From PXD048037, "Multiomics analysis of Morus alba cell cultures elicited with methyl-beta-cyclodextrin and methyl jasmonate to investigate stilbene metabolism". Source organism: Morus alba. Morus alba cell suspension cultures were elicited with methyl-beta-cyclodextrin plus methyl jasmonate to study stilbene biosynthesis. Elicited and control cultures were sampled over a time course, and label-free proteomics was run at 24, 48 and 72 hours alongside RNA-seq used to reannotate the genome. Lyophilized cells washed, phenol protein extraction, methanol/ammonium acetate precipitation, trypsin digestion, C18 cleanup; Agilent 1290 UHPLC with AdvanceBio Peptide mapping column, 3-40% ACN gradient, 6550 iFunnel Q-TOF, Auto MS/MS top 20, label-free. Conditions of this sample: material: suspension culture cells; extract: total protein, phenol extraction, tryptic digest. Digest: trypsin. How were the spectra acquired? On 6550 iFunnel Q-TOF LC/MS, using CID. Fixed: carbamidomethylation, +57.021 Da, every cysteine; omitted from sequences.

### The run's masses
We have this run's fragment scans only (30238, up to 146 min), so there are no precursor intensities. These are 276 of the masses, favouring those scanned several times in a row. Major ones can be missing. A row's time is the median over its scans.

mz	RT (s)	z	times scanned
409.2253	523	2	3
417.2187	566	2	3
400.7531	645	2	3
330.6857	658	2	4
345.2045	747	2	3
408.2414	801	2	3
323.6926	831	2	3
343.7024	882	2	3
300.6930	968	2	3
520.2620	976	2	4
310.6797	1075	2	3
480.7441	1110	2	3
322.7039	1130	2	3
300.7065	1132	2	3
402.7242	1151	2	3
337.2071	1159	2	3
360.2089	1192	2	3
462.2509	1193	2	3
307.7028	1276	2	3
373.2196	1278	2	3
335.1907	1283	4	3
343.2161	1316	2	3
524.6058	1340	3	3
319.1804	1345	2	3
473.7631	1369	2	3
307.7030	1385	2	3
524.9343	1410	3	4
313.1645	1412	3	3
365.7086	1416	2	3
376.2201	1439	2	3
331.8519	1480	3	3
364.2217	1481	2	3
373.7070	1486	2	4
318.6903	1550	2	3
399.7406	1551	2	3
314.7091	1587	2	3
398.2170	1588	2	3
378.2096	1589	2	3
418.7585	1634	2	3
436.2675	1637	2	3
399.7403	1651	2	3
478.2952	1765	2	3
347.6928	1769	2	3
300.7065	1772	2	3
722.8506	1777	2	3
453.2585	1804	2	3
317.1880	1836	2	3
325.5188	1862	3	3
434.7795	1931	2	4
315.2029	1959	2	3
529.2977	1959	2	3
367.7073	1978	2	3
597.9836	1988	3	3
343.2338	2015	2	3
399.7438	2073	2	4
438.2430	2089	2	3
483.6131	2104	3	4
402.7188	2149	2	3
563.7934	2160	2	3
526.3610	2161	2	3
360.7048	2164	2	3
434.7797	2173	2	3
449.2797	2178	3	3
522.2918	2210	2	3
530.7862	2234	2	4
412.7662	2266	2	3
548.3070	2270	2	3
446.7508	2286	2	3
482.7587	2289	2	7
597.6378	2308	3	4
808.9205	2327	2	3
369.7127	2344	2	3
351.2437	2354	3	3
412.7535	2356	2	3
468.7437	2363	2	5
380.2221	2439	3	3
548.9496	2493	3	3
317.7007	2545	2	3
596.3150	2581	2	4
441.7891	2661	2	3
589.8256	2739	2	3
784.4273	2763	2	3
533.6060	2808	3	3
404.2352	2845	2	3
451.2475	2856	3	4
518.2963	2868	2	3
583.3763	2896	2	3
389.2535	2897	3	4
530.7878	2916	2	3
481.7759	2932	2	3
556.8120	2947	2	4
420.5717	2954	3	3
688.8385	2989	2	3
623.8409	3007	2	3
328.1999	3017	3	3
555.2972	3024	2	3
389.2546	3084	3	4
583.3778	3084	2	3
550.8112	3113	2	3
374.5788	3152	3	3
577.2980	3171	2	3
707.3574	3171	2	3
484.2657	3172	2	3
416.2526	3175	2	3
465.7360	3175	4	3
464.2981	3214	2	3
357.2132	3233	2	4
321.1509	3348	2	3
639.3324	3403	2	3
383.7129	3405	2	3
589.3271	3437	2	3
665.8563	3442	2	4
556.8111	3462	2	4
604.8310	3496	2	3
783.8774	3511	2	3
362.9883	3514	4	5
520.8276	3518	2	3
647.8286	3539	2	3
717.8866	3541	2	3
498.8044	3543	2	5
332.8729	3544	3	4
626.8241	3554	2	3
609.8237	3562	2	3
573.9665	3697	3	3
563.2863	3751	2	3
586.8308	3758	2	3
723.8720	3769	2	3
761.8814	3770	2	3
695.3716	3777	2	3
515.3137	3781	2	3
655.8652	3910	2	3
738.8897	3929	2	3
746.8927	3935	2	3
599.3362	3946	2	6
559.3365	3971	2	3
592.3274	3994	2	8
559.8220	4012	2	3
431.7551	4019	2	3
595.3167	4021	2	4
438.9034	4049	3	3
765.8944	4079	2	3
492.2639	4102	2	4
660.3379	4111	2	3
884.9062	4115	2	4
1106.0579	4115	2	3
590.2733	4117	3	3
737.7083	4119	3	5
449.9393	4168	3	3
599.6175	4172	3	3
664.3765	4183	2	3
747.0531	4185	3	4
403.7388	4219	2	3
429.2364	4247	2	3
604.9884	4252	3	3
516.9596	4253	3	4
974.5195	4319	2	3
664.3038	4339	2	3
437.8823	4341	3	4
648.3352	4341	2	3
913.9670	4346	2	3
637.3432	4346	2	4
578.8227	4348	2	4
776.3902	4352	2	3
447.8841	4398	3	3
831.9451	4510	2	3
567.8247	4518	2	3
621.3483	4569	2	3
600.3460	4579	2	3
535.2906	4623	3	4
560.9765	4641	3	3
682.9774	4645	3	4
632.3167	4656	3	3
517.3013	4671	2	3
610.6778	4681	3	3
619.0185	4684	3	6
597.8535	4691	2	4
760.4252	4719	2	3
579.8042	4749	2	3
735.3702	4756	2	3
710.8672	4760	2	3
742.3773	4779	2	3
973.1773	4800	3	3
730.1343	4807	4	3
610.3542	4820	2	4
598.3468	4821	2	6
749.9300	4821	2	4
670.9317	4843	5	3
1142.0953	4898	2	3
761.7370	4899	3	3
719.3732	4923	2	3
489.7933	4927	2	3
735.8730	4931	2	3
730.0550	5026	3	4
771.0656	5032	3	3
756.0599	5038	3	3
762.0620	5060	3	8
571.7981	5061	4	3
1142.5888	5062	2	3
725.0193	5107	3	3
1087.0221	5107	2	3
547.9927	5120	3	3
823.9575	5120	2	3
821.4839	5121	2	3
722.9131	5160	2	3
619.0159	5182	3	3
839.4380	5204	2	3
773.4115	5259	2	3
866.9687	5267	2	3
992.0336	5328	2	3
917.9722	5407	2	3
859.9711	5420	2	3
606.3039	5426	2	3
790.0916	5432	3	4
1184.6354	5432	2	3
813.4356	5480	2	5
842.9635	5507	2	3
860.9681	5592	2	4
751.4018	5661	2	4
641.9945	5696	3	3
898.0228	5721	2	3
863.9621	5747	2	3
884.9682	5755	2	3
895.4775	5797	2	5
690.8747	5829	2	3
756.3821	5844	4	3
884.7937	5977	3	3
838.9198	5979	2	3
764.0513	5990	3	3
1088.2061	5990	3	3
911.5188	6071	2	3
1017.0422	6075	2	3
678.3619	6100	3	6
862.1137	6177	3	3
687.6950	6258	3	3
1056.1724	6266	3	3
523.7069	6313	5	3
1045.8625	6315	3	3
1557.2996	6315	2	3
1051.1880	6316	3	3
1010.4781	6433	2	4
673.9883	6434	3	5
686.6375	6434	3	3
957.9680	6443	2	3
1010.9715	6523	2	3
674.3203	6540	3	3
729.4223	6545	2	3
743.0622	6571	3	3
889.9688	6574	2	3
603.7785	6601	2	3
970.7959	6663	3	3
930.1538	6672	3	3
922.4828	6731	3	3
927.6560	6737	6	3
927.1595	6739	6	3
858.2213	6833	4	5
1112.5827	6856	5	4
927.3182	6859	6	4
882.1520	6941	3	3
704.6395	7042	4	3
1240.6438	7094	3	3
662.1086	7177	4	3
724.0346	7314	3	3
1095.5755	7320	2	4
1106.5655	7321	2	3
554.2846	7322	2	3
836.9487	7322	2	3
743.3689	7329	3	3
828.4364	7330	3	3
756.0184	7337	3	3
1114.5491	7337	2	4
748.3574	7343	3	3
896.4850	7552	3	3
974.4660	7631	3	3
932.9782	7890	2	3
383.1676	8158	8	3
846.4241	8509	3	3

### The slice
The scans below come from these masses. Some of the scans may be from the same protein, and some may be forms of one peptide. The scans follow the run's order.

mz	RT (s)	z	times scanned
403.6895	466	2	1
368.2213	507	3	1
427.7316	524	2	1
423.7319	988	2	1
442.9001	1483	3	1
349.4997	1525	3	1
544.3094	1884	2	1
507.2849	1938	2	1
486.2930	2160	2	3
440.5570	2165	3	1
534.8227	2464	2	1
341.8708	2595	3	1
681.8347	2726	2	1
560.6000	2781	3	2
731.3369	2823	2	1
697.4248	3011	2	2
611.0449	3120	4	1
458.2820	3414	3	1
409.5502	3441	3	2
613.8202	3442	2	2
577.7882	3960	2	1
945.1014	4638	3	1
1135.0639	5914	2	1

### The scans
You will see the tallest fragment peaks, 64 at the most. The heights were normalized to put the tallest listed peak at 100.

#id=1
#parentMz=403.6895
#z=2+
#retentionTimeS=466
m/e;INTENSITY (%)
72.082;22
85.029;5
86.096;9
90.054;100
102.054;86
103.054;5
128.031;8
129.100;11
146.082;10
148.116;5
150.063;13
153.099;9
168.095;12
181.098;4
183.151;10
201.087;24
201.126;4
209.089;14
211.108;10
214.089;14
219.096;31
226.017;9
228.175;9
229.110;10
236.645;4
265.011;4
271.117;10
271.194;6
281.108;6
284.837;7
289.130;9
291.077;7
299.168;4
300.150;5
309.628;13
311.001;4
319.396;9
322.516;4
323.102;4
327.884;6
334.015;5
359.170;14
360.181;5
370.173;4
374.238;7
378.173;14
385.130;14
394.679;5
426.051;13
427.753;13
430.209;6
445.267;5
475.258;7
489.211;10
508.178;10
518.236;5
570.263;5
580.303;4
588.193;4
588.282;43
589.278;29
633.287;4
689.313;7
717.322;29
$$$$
Candidate: KCAEVEA
Confidence: strong
Could also be: n/a
Protein: VOC domain-containing protein (L484_015849, W9RDZ4, Morus notabilis)
Ion assignments: 72.082 = V immonium, 90.054 = y1, 102.054 = E immonium, 201.087 = y2-18, 219.096 = y2, 271.117 = b2-18, 289.130 = b2, 300.150 = y3-18, 359.170 = b6^2, 394.679 = prec-18^2, 489.211 = b4, 518.236 = y5, 570.263 = b5-18, 588.282 = b5, 717.322 = b6

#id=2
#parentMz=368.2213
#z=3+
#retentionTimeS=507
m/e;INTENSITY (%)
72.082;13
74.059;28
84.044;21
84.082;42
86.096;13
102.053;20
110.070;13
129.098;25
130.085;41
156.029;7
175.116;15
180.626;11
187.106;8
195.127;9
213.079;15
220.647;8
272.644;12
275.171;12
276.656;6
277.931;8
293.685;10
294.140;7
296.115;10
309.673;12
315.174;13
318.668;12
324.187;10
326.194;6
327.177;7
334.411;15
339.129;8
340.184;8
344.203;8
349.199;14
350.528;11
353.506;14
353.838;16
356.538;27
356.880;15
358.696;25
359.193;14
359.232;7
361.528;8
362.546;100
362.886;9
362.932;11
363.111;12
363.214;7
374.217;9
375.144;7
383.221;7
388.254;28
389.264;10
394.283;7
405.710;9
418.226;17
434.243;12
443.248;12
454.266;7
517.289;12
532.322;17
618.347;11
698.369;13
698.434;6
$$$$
Candidate: KKVETELGAK
Confidence: strong
Could also be: n/a
Protein: Succinate dehydrogenase subunit 5 (L484_003374, W9QQ76, Morus notabilis)
Ion assignments: 72.082 = V immonium, 74.059 = y1^2, 84.044 = E-18 immonium, 86.096 = L/I immonium, 102.053 = E immonium, 130.085 = y1-17, 275.171 = y3, 293.685 = b5^2, 309.673 = y6^2, 349.199 = b6-18^2, 362.546 = prec-17^3, 388.254 = y4, 434.243 = b8-18^2, 443.248 = b8^2, 517.289 = y5, 618.347 = y6, 698.369 = b6-17

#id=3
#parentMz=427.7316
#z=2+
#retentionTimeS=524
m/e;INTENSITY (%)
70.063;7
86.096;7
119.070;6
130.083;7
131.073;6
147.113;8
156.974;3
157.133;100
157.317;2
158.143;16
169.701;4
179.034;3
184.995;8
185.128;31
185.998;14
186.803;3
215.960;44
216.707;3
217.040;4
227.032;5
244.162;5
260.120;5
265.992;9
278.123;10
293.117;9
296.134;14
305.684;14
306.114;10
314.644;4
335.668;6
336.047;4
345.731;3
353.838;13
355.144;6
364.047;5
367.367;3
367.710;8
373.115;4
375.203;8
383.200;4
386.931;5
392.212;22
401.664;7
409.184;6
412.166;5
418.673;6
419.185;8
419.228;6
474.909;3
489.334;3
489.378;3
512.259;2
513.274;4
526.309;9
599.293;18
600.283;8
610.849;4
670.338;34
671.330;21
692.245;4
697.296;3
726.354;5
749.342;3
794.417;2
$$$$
Candidate: ALASHPMK
Confidence: very strong
Could also be: n/a
Protein: 4-hydroxy-4-methyl-2-oxoglutarate aldolase (L484_015139, W9SHH1, Morus notabilis)
Ion assignments: 70.063 = P immonium, 86.096 = L/I immonium, 147.113 = y1, 157.133 = a2, 185.128 = b2, 278.123 = internal ASH-18, 296.134 = internal ASH, 335.668 = y6^2, 375.203 = y3, 392.212 = y7^2, 512.259 = y4, 599.293 = y5, 670.338 = y6

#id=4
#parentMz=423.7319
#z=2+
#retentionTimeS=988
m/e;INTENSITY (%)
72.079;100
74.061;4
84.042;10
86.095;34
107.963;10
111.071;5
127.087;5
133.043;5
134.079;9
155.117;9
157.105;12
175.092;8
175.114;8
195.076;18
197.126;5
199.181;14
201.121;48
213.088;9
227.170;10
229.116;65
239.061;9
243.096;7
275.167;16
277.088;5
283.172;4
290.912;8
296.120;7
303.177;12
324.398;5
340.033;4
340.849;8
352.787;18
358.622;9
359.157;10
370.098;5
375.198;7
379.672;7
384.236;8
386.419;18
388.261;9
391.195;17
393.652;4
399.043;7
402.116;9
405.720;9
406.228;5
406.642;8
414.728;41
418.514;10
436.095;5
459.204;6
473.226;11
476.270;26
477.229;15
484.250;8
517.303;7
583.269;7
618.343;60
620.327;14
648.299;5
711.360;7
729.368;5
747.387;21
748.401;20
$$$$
Against scan 2, this peptide measures about 256.19 Da lighter. The peaks in common include scan 2's y3, y4 and y6.
Candidate: VETELGAK
Confidence: very strong
Could also be: n/a
Protein: Succinate dehydrogenase subunit 5 (L484_003374, W9QQ76, Morus notabilis)
Ion assignments: 72.079 = V immonium, 74.061 = T immonium, 86.095 = L/I immonium, 201.121 = a2, 229.116 = b2, 275.167 = y3, 388.261 = y4, 414.728 = prec-18^2, 459.204 = b4, 517.303 = y5, 618.343 = y6, 729.368 = y7-18, 747.387 = y7

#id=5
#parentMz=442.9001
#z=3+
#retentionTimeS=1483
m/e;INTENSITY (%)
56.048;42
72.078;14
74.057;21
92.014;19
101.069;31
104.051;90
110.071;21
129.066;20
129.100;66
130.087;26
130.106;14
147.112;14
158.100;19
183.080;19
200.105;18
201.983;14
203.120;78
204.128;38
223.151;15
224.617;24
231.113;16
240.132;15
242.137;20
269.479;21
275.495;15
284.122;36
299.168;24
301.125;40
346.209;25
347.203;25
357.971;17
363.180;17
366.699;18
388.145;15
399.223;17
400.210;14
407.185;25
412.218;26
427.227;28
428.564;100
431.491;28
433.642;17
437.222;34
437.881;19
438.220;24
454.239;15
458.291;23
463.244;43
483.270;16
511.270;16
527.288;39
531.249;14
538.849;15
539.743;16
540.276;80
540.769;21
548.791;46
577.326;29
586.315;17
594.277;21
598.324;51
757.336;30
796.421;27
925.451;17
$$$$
Candidate: MVK(carb)EAELHAQK
Confidence: strong
Could also be: n/a
Protein: Heat shock 70 kDa protein, mitochondrial (L484_014800, W9SKK5, Morus notabilis)
Ion assignments: 72.078 = V immonium, 104.051 = M immonium, 110.071 = H immonium, 130.087 = y1-17, 147.112 = y1, 203.120 = a2, 231.113 = b2, 242.137 = y4^2, 346.209 = y3, 437.222 = prec-17^3, 454.239 = y8-18^2, 463.244 = y8^2, 483.270 = y4, 540.276 = y9-17^2, 548.791 = y9^2, 598.324 = y10^2, 796.421 = y7

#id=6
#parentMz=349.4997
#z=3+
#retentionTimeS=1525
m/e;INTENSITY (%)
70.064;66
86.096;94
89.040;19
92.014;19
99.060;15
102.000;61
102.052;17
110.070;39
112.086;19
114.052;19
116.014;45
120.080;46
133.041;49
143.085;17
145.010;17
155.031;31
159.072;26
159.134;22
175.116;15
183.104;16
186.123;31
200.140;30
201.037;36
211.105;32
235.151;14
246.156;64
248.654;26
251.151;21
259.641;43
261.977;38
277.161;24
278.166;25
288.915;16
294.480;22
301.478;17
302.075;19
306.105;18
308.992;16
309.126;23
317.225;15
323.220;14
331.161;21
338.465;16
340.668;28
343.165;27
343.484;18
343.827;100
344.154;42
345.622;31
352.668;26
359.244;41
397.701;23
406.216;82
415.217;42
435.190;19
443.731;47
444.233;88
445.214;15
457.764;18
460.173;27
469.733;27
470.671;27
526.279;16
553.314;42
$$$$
Candidate: CGEFGHLAR
Confidence: very strong
Could also be: n/a
Protein: Glycine-rich protein 2 (L484_026671, W9SMZ6, Morus notabilis)
Ion assignments: 86.096 = L/I immonium, 110.070 = H immonium, 112.086 = R-17 immonium, 120.080 = F immonium, 133.041 = a1, 175.116 = y1, 246.156 = y2, 248.654 = y4^2, 277.161 = y5^2, 343.827 = prec-17^3, 359.244 = y3, 406.216 = y7-18^2, 415.217 = y7^2, 443.731 = y8^2, 553.314 = y5

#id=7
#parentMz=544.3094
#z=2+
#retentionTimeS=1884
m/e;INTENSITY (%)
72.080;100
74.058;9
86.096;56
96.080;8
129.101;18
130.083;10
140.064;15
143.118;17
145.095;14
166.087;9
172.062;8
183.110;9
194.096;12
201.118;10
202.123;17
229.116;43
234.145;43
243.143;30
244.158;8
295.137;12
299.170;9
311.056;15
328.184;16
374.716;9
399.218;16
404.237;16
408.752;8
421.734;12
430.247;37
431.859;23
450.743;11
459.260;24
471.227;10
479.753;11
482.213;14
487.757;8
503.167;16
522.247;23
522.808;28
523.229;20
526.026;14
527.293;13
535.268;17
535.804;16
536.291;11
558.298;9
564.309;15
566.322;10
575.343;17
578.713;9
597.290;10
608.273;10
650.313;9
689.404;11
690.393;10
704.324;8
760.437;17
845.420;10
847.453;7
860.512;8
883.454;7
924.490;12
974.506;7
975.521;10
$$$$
Candidate: LDVANK(carb)AVSK
Confidence: strong
Could also be: n/a
Protein: Heat shock 70 kDa protein, mitochondrial (L484_014800, W9SKK5, Morus notabilis)
Ion assignments: 72.080 = V immonium, 86.096 = L/I immonium, 129.101 = y1-18, 130.083 = y1-17, 201.118 = a2, 229.116 = b2, 234.145 = y2, 328.184 = b3, 399.218 = b4, 421.734 = y8-17^2, 430.247 = y8^2, 487.757 = y9^2, 535.804 = prec-17^2, 575.343 = y5, 689.404 = y6, 760.437 = y7, 924.490 = b9-17, 974.506 = y9

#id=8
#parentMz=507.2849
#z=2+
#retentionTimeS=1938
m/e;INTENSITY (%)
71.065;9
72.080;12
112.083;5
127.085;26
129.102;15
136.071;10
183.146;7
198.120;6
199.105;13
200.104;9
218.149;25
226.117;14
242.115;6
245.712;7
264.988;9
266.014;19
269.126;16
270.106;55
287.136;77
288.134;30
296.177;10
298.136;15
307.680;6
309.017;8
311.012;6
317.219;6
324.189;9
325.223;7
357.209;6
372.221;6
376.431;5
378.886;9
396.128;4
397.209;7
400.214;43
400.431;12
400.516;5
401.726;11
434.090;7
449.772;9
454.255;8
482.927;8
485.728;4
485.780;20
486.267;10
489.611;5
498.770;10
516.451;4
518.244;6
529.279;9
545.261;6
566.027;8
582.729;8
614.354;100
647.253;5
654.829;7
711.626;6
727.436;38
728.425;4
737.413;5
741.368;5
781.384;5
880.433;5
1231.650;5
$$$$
Candidate: DK(carb)IPAEVAK
Confidence: strong
Could also be: n/a
Protein: Heat shock 70 kDa protein, mitochondrial (L484_014800, W9SKK5, Morus notabilis)
Ion assignments: 72.080 = V immonium, 129.102 = y1-18, 218.149 = y2, 269.126 = b2-18, 270.106 = b2-17, 287.136 = b2, 307.680 = y6^2, 317.219 = y3, 372.221 = a3, 397.209 = internal PAEV, 449.772 = y8^2, 498.770 = prec-17^2, 614.354 = y6, 727.436 = y7

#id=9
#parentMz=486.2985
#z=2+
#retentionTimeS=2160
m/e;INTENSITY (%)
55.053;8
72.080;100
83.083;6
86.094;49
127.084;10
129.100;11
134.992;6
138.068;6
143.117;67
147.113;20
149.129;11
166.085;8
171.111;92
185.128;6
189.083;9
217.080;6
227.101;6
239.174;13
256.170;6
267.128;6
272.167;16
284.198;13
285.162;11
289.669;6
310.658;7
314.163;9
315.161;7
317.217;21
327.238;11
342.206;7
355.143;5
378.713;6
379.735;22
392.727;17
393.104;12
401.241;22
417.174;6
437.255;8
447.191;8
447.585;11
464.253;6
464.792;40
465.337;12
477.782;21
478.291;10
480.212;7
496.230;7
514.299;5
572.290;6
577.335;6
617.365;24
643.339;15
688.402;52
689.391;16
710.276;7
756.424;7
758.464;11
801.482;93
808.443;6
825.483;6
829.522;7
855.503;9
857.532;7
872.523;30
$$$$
Candidate: VALAEK(carb)GIK
Confidence: strong
Could also be: n/a
Protein: a variant or close relative of Glutathione S-transferase (L484_002960, W9RU43, Morus notabilis)
Ion assignments: 72.080 = V immonium, 86.094 = L/I immonium, 143.117 = a2, 147.113 = y1, 171.111 = b2, 185.128 = internal AL, 284.198 = b3, 317.217 = y3, 392.727 = y7-17^2, 401.241 = y7^2, 477.782 = prec-17^2, 617.365 = y5, 688.402 = y6, 801.482 = y7, 808.443 = b8-17, 825.483 = b8, 855.503 = y8-17, 872.523 = y8

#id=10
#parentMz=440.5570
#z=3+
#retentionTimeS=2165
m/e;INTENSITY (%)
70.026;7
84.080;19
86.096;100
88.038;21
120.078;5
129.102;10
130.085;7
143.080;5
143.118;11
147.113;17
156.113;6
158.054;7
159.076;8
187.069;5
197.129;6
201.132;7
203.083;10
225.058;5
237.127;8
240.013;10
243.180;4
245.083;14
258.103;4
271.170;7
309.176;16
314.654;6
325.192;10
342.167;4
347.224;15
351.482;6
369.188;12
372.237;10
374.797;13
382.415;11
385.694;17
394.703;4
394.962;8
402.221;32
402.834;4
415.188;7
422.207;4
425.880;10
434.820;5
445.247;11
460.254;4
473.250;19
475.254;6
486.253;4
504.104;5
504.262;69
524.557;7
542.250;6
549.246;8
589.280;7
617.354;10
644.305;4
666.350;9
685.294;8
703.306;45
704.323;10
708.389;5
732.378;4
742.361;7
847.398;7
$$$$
Candidate: KAMAADDIDEIK
Confidence: very strong
Could also be: n/a
Protein: Heat shock 70 kDa protein, mitochondrial (L484_014800, W9SKK5, Morus notabilis)
Ion assignments: 84.080 = K-17 immonium, 86.096 = L/I immonium, 88.038 = D immonium, 129.102 = y1-18, 130.085 = y1-17, 143.080 = internal AA, 147.113 = y1, 159.076 = internal AD-28, 187.069 = internal AD, 203.083 = internal AM, 237.127 = b5^2, 309.176 = y5^2, 402.221 = b4, 473.250 = b5, 486.253 = y4-18, 504.262 = y4, 617.354 = y5, 685.294 = b7-18, 703.306 = b7, 732.378 = y6, 847.398 = y7

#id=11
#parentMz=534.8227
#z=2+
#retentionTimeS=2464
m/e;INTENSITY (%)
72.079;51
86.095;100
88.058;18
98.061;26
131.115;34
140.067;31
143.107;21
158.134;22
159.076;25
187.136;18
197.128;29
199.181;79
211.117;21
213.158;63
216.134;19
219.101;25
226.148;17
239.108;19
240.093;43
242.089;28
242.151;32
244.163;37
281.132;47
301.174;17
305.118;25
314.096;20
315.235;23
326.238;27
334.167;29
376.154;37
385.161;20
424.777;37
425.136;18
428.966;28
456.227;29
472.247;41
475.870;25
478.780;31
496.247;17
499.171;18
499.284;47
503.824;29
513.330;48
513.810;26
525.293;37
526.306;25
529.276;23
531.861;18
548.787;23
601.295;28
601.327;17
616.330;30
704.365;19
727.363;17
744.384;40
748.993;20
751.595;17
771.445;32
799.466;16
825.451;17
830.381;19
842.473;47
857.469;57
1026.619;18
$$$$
Candidate: ILAK(carb)ENLPK
Confidence: very weak
Could also be: n/a
Protein: KH domain-containing protein (L484_013579, W9QPS3, Morus notabilis), if the peptide is right
Ion assignments: 86.095 = L/I immonium, 199.181 = a2, 244.163 = y2, 526.306 = prec-17^2, 771.445 = y6, 825.451 = y7-17, 842.473 = y7

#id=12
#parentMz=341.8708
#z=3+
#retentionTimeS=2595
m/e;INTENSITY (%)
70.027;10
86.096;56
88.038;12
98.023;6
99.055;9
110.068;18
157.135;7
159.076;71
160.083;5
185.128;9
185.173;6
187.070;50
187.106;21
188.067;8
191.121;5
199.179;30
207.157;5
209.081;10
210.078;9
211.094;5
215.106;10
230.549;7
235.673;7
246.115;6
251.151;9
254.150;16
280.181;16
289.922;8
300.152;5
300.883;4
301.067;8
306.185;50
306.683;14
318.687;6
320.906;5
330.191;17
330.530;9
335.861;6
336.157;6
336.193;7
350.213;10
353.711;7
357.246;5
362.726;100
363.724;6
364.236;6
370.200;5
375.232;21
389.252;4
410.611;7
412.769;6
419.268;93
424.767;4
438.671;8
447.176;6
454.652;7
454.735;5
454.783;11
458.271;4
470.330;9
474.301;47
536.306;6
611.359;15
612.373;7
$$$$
Candidate: DALIHVVTR
Confidence: very strong
Could also be: n/a
Protein: KH domain-containing protein (L484_013579, W9QPS3, Morus notabilis)
Ion assignments: 86.096 = L/I immonium, 88.038 = a1, 110.068 = H immonium, 159.076 = a2, 185.128 = internal AL, 187.070 = b2, 251.151 = internal IH, 300.152 = b3, 306.185 = y5^2, 335.861 = prec-18^3, 336.193 = prec-17^3, 362.726 = y6^2, 364.236 = internal LIH, 375.232 = y3, 419.268 = y7^2, 454.783 = y8^2, 474.301 = y4, 611.359 = y5

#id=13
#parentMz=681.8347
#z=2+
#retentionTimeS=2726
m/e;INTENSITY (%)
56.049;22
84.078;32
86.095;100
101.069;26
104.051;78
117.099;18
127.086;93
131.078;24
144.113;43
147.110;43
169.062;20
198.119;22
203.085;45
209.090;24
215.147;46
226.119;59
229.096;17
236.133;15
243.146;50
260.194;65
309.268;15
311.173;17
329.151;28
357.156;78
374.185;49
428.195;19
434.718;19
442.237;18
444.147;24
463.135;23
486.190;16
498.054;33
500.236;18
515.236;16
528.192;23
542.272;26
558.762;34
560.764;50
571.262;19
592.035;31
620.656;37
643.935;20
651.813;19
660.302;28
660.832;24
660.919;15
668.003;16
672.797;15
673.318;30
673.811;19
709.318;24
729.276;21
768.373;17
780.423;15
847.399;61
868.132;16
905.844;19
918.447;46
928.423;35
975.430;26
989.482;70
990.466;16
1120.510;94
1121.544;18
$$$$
Candidate: K(carb)AMAADDIDEIK
Confidence: strong
Could also be: n/a
Protein: Heat shock 70 kDa protein, mitochondrial (L484_014800, W9SKK5, Morus notabilis)
Ion assignments: 86.095 = L/I immonium, 104.051 = M immonium, 144.113 = a1, 147.110 = y1, 203.085 = internal AM, 215.147 = a2, 226.119 = b2-17, 243.146 = b2, 260.194 = y2, 357.156 = b3-17, 374.185 = b3, 428.195 = b4-17, 560.764 = y10^2, 673.318 = prec-17^2, 729.276 = b7-17, 847.399 = y7, 918.447 = y8, 989.482 = y9, 1120.510 = y10

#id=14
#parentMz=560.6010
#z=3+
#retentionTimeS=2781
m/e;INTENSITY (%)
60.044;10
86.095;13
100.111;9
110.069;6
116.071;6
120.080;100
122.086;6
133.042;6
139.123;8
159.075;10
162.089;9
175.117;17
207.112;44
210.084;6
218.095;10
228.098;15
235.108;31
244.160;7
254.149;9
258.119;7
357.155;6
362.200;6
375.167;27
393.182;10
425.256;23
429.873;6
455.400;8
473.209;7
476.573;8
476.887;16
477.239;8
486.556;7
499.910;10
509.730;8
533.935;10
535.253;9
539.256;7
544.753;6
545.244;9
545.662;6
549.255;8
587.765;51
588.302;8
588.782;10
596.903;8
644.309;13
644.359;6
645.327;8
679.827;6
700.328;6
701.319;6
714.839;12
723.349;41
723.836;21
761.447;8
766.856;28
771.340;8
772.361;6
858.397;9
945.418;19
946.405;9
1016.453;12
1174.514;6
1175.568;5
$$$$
Candidate: no reliable match

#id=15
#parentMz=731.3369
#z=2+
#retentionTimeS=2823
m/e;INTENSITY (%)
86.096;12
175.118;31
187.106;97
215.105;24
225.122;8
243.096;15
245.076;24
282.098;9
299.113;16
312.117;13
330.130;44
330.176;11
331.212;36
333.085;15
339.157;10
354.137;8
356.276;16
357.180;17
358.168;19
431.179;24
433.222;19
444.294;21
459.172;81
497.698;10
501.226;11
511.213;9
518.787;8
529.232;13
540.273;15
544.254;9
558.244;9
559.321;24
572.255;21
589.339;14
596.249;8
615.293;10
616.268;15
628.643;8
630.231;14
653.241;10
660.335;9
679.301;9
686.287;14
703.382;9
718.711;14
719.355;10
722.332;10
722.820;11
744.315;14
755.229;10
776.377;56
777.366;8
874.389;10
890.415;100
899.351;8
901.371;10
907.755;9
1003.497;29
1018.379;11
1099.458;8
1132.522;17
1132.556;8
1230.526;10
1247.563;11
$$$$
Candidate: DVDEINGCDIGVR
Confidence: very strong
Could also be: n/a
Protein: 4-hydroxy-4-methyl-2-oxoglutarate aldolase (L484_015139, W9SHH1, Morus notabilis)
Ion assignments: 86.096 = L/I immonium, 175.118 = y1, 187.106 = a2, 215.105 = b2, 245.076 = internal DE, 312.117 = b3-18, 330.130 = b3, 331.212 = y3, 333.085 = internal GCD, 357.180 = internal EIN, 431.179 = a4, 444.294 = y4, 459.172 = b4, 559.321 = y5, 572.255 = b5, 615.293 = y11-18^2, 686.287 = b6, 719.355 = y6, 722.332 = prec-18^2, 722.820 = prec-17^2, 776.377 = y7, 890.415 = y8, 1003.497 = y9, 1018.379 = b9, 1132.556 = y10, 1230.526 = y11-17, 1247.563 = y11

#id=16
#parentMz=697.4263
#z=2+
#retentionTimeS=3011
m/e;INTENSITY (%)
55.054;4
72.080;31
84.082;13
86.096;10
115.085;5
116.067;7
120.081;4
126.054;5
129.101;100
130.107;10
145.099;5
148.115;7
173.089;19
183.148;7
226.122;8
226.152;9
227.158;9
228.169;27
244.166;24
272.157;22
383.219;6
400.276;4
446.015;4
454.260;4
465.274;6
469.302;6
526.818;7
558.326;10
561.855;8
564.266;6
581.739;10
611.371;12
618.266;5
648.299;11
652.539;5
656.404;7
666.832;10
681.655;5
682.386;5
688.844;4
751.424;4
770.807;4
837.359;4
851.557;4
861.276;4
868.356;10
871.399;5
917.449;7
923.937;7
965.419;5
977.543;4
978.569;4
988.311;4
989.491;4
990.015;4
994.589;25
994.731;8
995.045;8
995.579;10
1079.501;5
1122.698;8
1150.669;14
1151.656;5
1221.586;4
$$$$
Candidate: TAVKPQLLVEAPK
Confidence: weak
Could also be: n/a
Protein: VOC domain-containing protein (L484_015849, W9RDZ4, Morus notabilis), if the peptide is right
Ion assignments: 72.080 = V immonium, 84.082 = K-17 immonium, 86.096 = L/I immonium, 129.101 = y1-18, 145.099 = a2, 173.089 = b2, 244.166 = y2, 272.157 = b3, 561.855 = y10^2, 611.371 = y11^2, 656.404 = y6, 994.589 = y9, 1122.698 = y10, 1150.669 = b11

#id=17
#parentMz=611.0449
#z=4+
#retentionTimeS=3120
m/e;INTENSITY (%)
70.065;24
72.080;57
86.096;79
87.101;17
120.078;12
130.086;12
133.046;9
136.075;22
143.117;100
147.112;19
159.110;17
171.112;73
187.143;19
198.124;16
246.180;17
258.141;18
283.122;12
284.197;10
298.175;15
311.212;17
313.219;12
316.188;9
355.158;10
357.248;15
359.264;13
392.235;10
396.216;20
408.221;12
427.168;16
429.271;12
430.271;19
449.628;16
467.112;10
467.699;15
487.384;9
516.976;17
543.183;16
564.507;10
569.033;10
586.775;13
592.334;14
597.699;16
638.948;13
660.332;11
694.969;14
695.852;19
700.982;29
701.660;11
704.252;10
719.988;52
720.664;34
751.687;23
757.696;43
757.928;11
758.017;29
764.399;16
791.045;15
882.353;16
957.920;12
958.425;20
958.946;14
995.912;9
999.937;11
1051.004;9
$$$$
Candidate: AVLGSVSDYCAHHAHCSVMIVK
Confidence: strong
Could also be: n/a
Protein: Universal stress protein A-like protein (L484_001248, W9SMU1, Morus notabilis)
Ion assignments: 72.080 = V immonium, 86.096 = L/I immonium, 87.101 = L/I immonium iso1, 130.086 = y1-17, 136.075 = Y immonium, 143.117 = a2, 147.112 = y1, 171.112 = b2, 246.180 = y2, 258.141 = internal LGS, 284.197 = b3, 359.264 = y3, 638.948 = y16^3, 694.969 = b19^3, 700.982 = y18^3, 719.988 = y19^3, 957.920 = y16^2, 958.425 = y16^2 iso1

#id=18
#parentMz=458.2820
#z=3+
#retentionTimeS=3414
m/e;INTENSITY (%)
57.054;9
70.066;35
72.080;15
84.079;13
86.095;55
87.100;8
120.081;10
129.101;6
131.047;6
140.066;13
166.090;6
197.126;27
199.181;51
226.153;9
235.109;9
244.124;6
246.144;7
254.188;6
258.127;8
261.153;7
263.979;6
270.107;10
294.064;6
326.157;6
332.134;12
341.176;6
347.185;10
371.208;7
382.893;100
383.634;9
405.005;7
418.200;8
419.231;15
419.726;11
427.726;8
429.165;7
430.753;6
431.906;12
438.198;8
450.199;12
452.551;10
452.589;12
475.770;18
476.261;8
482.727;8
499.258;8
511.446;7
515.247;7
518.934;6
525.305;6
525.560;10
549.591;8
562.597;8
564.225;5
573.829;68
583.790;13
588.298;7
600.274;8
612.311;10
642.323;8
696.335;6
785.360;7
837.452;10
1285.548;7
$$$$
Candidate: LIPVIPKPPQDR
Confidence: very strong
Could also be: n/a
Protein: Senescence regulator (L484_016293, W9RQ25, Morus notabilis)
Ion assignments: 70.066 = P immonium, 72.080 = V immonium, 84.079 = K-17 immonium, 86.095 = L/I immonium, 87.100 = L/I immonium iso1, 199.181 = a2, 258.127 = y4^2, 418.200 = y3, 419.231 = y7^2, 438.198 = internal PPQD, 475.770 = y8^2, 515.247 = y4, 525.305 = y9^2, 573.829 = y10^2, 612.311 = y5, 837.452 = y7

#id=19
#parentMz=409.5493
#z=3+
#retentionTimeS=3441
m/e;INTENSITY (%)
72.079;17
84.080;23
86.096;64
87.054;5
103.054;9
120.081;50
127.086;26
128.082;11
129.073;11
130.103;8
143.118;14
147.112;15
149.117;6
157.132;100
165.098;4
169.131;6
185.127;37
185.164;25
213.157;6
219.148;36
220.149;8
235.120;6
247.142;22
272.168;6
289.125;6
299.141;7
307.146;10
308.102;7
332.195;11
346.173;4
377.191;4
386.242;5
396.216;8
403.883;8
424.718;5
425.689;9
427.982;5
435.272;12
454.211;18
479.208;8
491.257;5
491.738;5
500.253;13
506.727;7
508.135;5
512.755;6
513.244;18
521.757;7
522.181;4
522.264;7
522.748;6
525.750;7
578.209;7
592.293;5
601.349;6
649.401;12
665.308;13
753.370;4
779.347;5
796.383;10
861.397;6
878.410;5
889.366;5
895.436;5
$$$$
Candidate: none found

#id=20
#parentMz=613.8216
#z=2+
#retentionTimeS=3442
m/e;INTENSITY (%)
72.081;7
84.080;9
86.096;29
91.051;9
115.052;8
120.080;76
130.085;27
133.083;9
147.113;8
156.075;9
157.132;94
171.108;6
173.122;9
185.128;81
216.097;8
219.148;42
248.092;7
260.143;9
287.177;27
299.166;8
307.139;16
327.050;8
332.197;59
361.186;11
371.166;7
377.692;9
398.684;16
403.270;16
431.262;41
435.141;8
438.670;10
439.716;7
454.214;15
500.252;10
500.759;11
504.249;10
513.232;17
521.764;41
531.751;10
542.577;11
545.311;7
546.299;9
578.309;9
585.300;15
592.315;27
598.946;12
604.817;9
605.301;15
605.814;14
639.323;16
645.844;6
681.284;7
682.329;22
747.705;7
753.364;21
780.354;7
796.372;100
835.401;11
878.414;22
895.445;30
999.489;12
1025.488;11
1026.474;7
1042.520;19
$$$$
Compared with scan 3, the neutral mass is about 372.18 Da heavier. Recurring here: scan 3's b2 and y1. Shifted by that mass, divided by the ion's charge: that scan's y6 to 1042.520 (y9 here), y6^2 to 521.764 (y9^2 here), y7^2 to 578.309 (y10^2 here).
Candidate: ALASHPM(ox)K(carb)ANK
Confidence: strong
Could also be: n/a
Protein: 4-hydroxy-4-methyl-2-oxoglutarate aldolase (L484_015139, W9SHH1, Morus notabilis)
Ion assignments: 86.096 = L/I immonium, 130.085 = y1-17, 147.113 = y1, 157.132 = a2, 185.128 = b2, 332.197 = y3, 439.716 = b8-17^2, 521.764 = y9^2, 531.751 = b10-18^2, 578.309 = y10^2, 604.817 = prec-18^2, 605.301 = prec-17^2, 878.414 = b8-17, 895.445 = b8, 1025.488 = y9-17, 1042.520 = y9

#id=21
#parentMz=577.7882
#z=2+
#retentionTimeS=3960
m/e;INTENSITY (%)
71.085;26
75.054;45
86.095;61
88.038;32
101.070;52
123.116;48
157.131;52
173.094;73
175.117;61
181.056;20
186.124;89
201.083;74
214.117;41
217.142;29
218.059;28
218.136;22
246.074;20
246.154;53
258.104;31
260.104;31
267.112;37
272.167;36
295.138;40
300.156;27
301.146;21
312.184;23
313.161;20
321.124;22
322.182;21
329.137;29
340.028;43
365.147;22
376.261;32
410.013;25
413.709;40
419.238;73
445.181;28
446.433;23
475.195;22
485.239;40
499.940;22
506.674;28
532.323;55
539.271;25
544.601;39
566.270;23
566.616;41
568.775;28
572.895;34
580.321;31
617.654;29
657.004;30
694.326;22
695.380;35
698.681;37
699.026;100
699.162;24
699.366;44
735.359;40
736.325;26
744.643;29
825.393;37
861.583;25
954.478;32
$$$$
Candidate: AEGAMYLFPR
Confidence: very strong
Could also be: n/a
Protein: alanine transaminase (L484_017993, W9RA79, Morus notabilis)
Ion assignments: 86.095 = L/I immonium, 173.094 = a2, 175.117 = y1, 201.083 = b2, 258.104 = b3, 260.104 = internal GAM, 272.167 = y2, 301.146 = a4, 329.137 = b4, 413.709 = y6^2, 419.238 = y3, 532.323 = y4, 568.775 = prec-18^2, 695.380 = y5, 736.325 = b7, 954.478 = y8

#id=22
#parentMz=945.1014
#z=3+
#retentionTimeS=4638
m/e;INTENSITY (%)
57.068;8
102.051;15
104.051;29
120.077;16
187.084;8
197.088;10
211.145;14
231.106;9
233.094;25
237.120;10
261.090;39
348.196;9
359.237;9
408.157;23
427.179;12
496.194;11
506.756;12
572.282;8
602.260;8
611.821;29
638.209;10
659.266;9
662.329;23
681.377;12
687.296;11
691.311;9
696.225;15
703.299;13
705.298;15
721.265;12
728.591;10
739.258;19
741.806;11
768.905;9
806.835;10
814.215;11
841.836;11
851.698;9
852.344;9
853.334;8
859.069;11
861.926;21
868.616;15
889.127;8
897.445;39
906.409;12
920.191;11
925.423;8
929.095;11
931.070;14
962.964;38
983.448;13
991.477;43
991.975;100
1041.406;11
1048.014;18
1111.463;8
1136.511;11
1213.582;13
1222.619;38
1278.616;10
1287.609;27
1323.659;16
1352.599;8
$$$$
Candidate: no peptide assigned

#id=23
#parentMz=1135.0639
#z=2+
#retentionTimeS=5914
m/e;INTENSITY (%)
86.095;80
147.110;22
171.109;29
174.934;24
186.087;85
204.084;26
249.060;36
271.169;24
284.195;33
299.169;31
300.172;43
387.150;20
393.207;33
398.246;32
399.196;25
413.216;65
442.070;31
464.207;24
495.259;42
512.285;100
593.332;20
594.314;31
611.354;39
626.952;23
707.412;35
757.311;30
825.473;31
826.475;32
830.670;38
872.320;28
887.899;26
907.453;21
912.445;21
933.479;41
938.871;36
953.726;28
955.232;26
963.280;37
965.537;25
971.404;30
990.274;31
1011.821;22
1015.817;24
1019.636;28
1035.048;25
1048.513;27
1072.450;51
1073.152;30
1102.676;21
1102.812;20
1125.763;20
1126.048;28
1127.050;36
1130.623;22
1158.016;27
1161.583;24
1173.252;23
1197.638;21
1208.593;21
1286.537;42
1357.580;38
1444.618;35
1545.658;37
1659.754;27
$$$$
Candidate: NAINVVLTSADVTVDGFCMSR
Confidence: strong
Could also be: n/a
Protein: Protein EXORDIUM (L484_012731, W9R7W8, Morus notabilis)
Ion assignments: 86.095 = L/I immonium, 186.087 = b2, 299.169 = b3, 413.216 = b4, 495.259 = b5-17, 512.285 = b5, 593.332 = b6-18, 594.314 = b6-17, 611.354 = b6, 707.412 = b7-17, 757.311 = y6, 825.473 = b8, 826.475 = b8 iso1, 965.537 = b10-18, 971.404 = y8, 1072.450 = y9, 1126.048 = prec-18^2, 1197.638 = b12, 1286.537 = y11, 1357.580 = y12, 1444.618 = y13, 1545.658 = y14

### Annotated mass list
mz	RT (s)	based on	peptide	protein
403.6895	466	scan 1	KCAEVEA	VOC domain-containing protein (W9RDZ4)
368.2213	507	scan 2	KKVETELGAK	Succinate dehydrogenase subunit 5 (W9QQ76)
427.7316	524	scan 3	ALASHPMK	4-hydroxy-4-methyl-2-oxoglutarate aldolase (W9SHH1)
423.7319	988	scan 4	VETELGAK	Succinate dehydrogenase subunit 5 (W9QQ76)
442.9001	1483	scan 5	MVK(carb)EAELHAQK	Heat shock 70 kDa protein, mitochondrial (W9SKK5)
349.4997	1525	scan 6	CGEFGHLAR	Glycine-rich protein 2 (W9SMZ6)
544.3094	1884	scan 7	LDVANK(carb)AVSK	Heat shock 70 kDa protein, mitochondrial (W9SKK5)
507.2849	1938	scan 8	DK(carb)IPAEVAK	Heat shock 70 kDa protein, mitochondrial (W9SKK5)
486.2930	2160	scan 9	VALAEK(carb)GIK	a variant or close relative of Glutathione S-transferase (W9RU43)
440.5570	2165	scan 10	KAMAADDIDEIK	Heat shock 70 kDa protein, mitochondrial (W9SKK5)
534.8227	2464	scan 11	ILAK(carb)ENLPK (only a guess)	KH domain-containing protein (W9QPS3), if the peptide is right
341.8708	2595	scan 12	DALIHVVTR	KH domain-containing protein (W9QPS3)
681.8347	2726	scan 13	K(carb)AMAADDIDEIK	Heat shock 70 kDa protein, mitochondrial (W9SKK5)
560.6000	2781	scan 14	no label	-
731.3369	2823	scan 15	DVDEINGCDIGVR	4-hydroxy-4-methyl-2-oxoglutarate aldolase (W9SHH1)
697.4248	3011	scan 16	TAVKPQLLVEAPK (uncertain)	VOC domain-containing protein (W9RDZ4), if the peptide is right
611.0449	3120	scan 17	AVLGSVSDYCAHHAHCSVMIVK	Universal stress protein A-like protein (W9SMU1)
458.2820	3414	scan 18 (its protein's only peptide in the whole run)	LIPVIPKPPQDR	Senescence regulator (W9RQ25) (rests on one peptide)
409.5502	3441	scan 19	no label	-
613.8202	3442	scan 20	ALASHPM(ox)K(carb)ANK	4-hydroxy-4-methyl-2-oxoglutarate aldolase (W9SHH1)
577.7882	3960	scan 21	AEGAMYLFPR	alanine transaminase (W9RA79)
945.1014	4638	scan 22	no label	-
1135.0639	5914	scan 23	NAINVVLTSADVTVDGFCMSR	Protein EXORDIUM (W9R7W8)

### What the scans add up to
- Scans 2 and 4: 2 peptides of Succinate dehydrogenase subunit 5 (L484_003374, W9QQ76, Morus notabilis). These scans cover residues 196-205 of its 240 residues.
- Scans 3, 15 and 20: 3 peptides of 4-hydroxy-4-methyl-2-oxoglutarate aldolase (L484_015139, W9SHH1, Morus notabilis). These scans cover residues 104-127 of its 166 residues.
- Scans 5, 7, 8, 10 and 13: 4 peptides of Heat shock 70 kDa protein, mitochondrial (L484_014800, W9SKK5, Morus notabilis). These scans cover residues 553-563, 593-601, 612-623 and 626-635 of its 669 residues.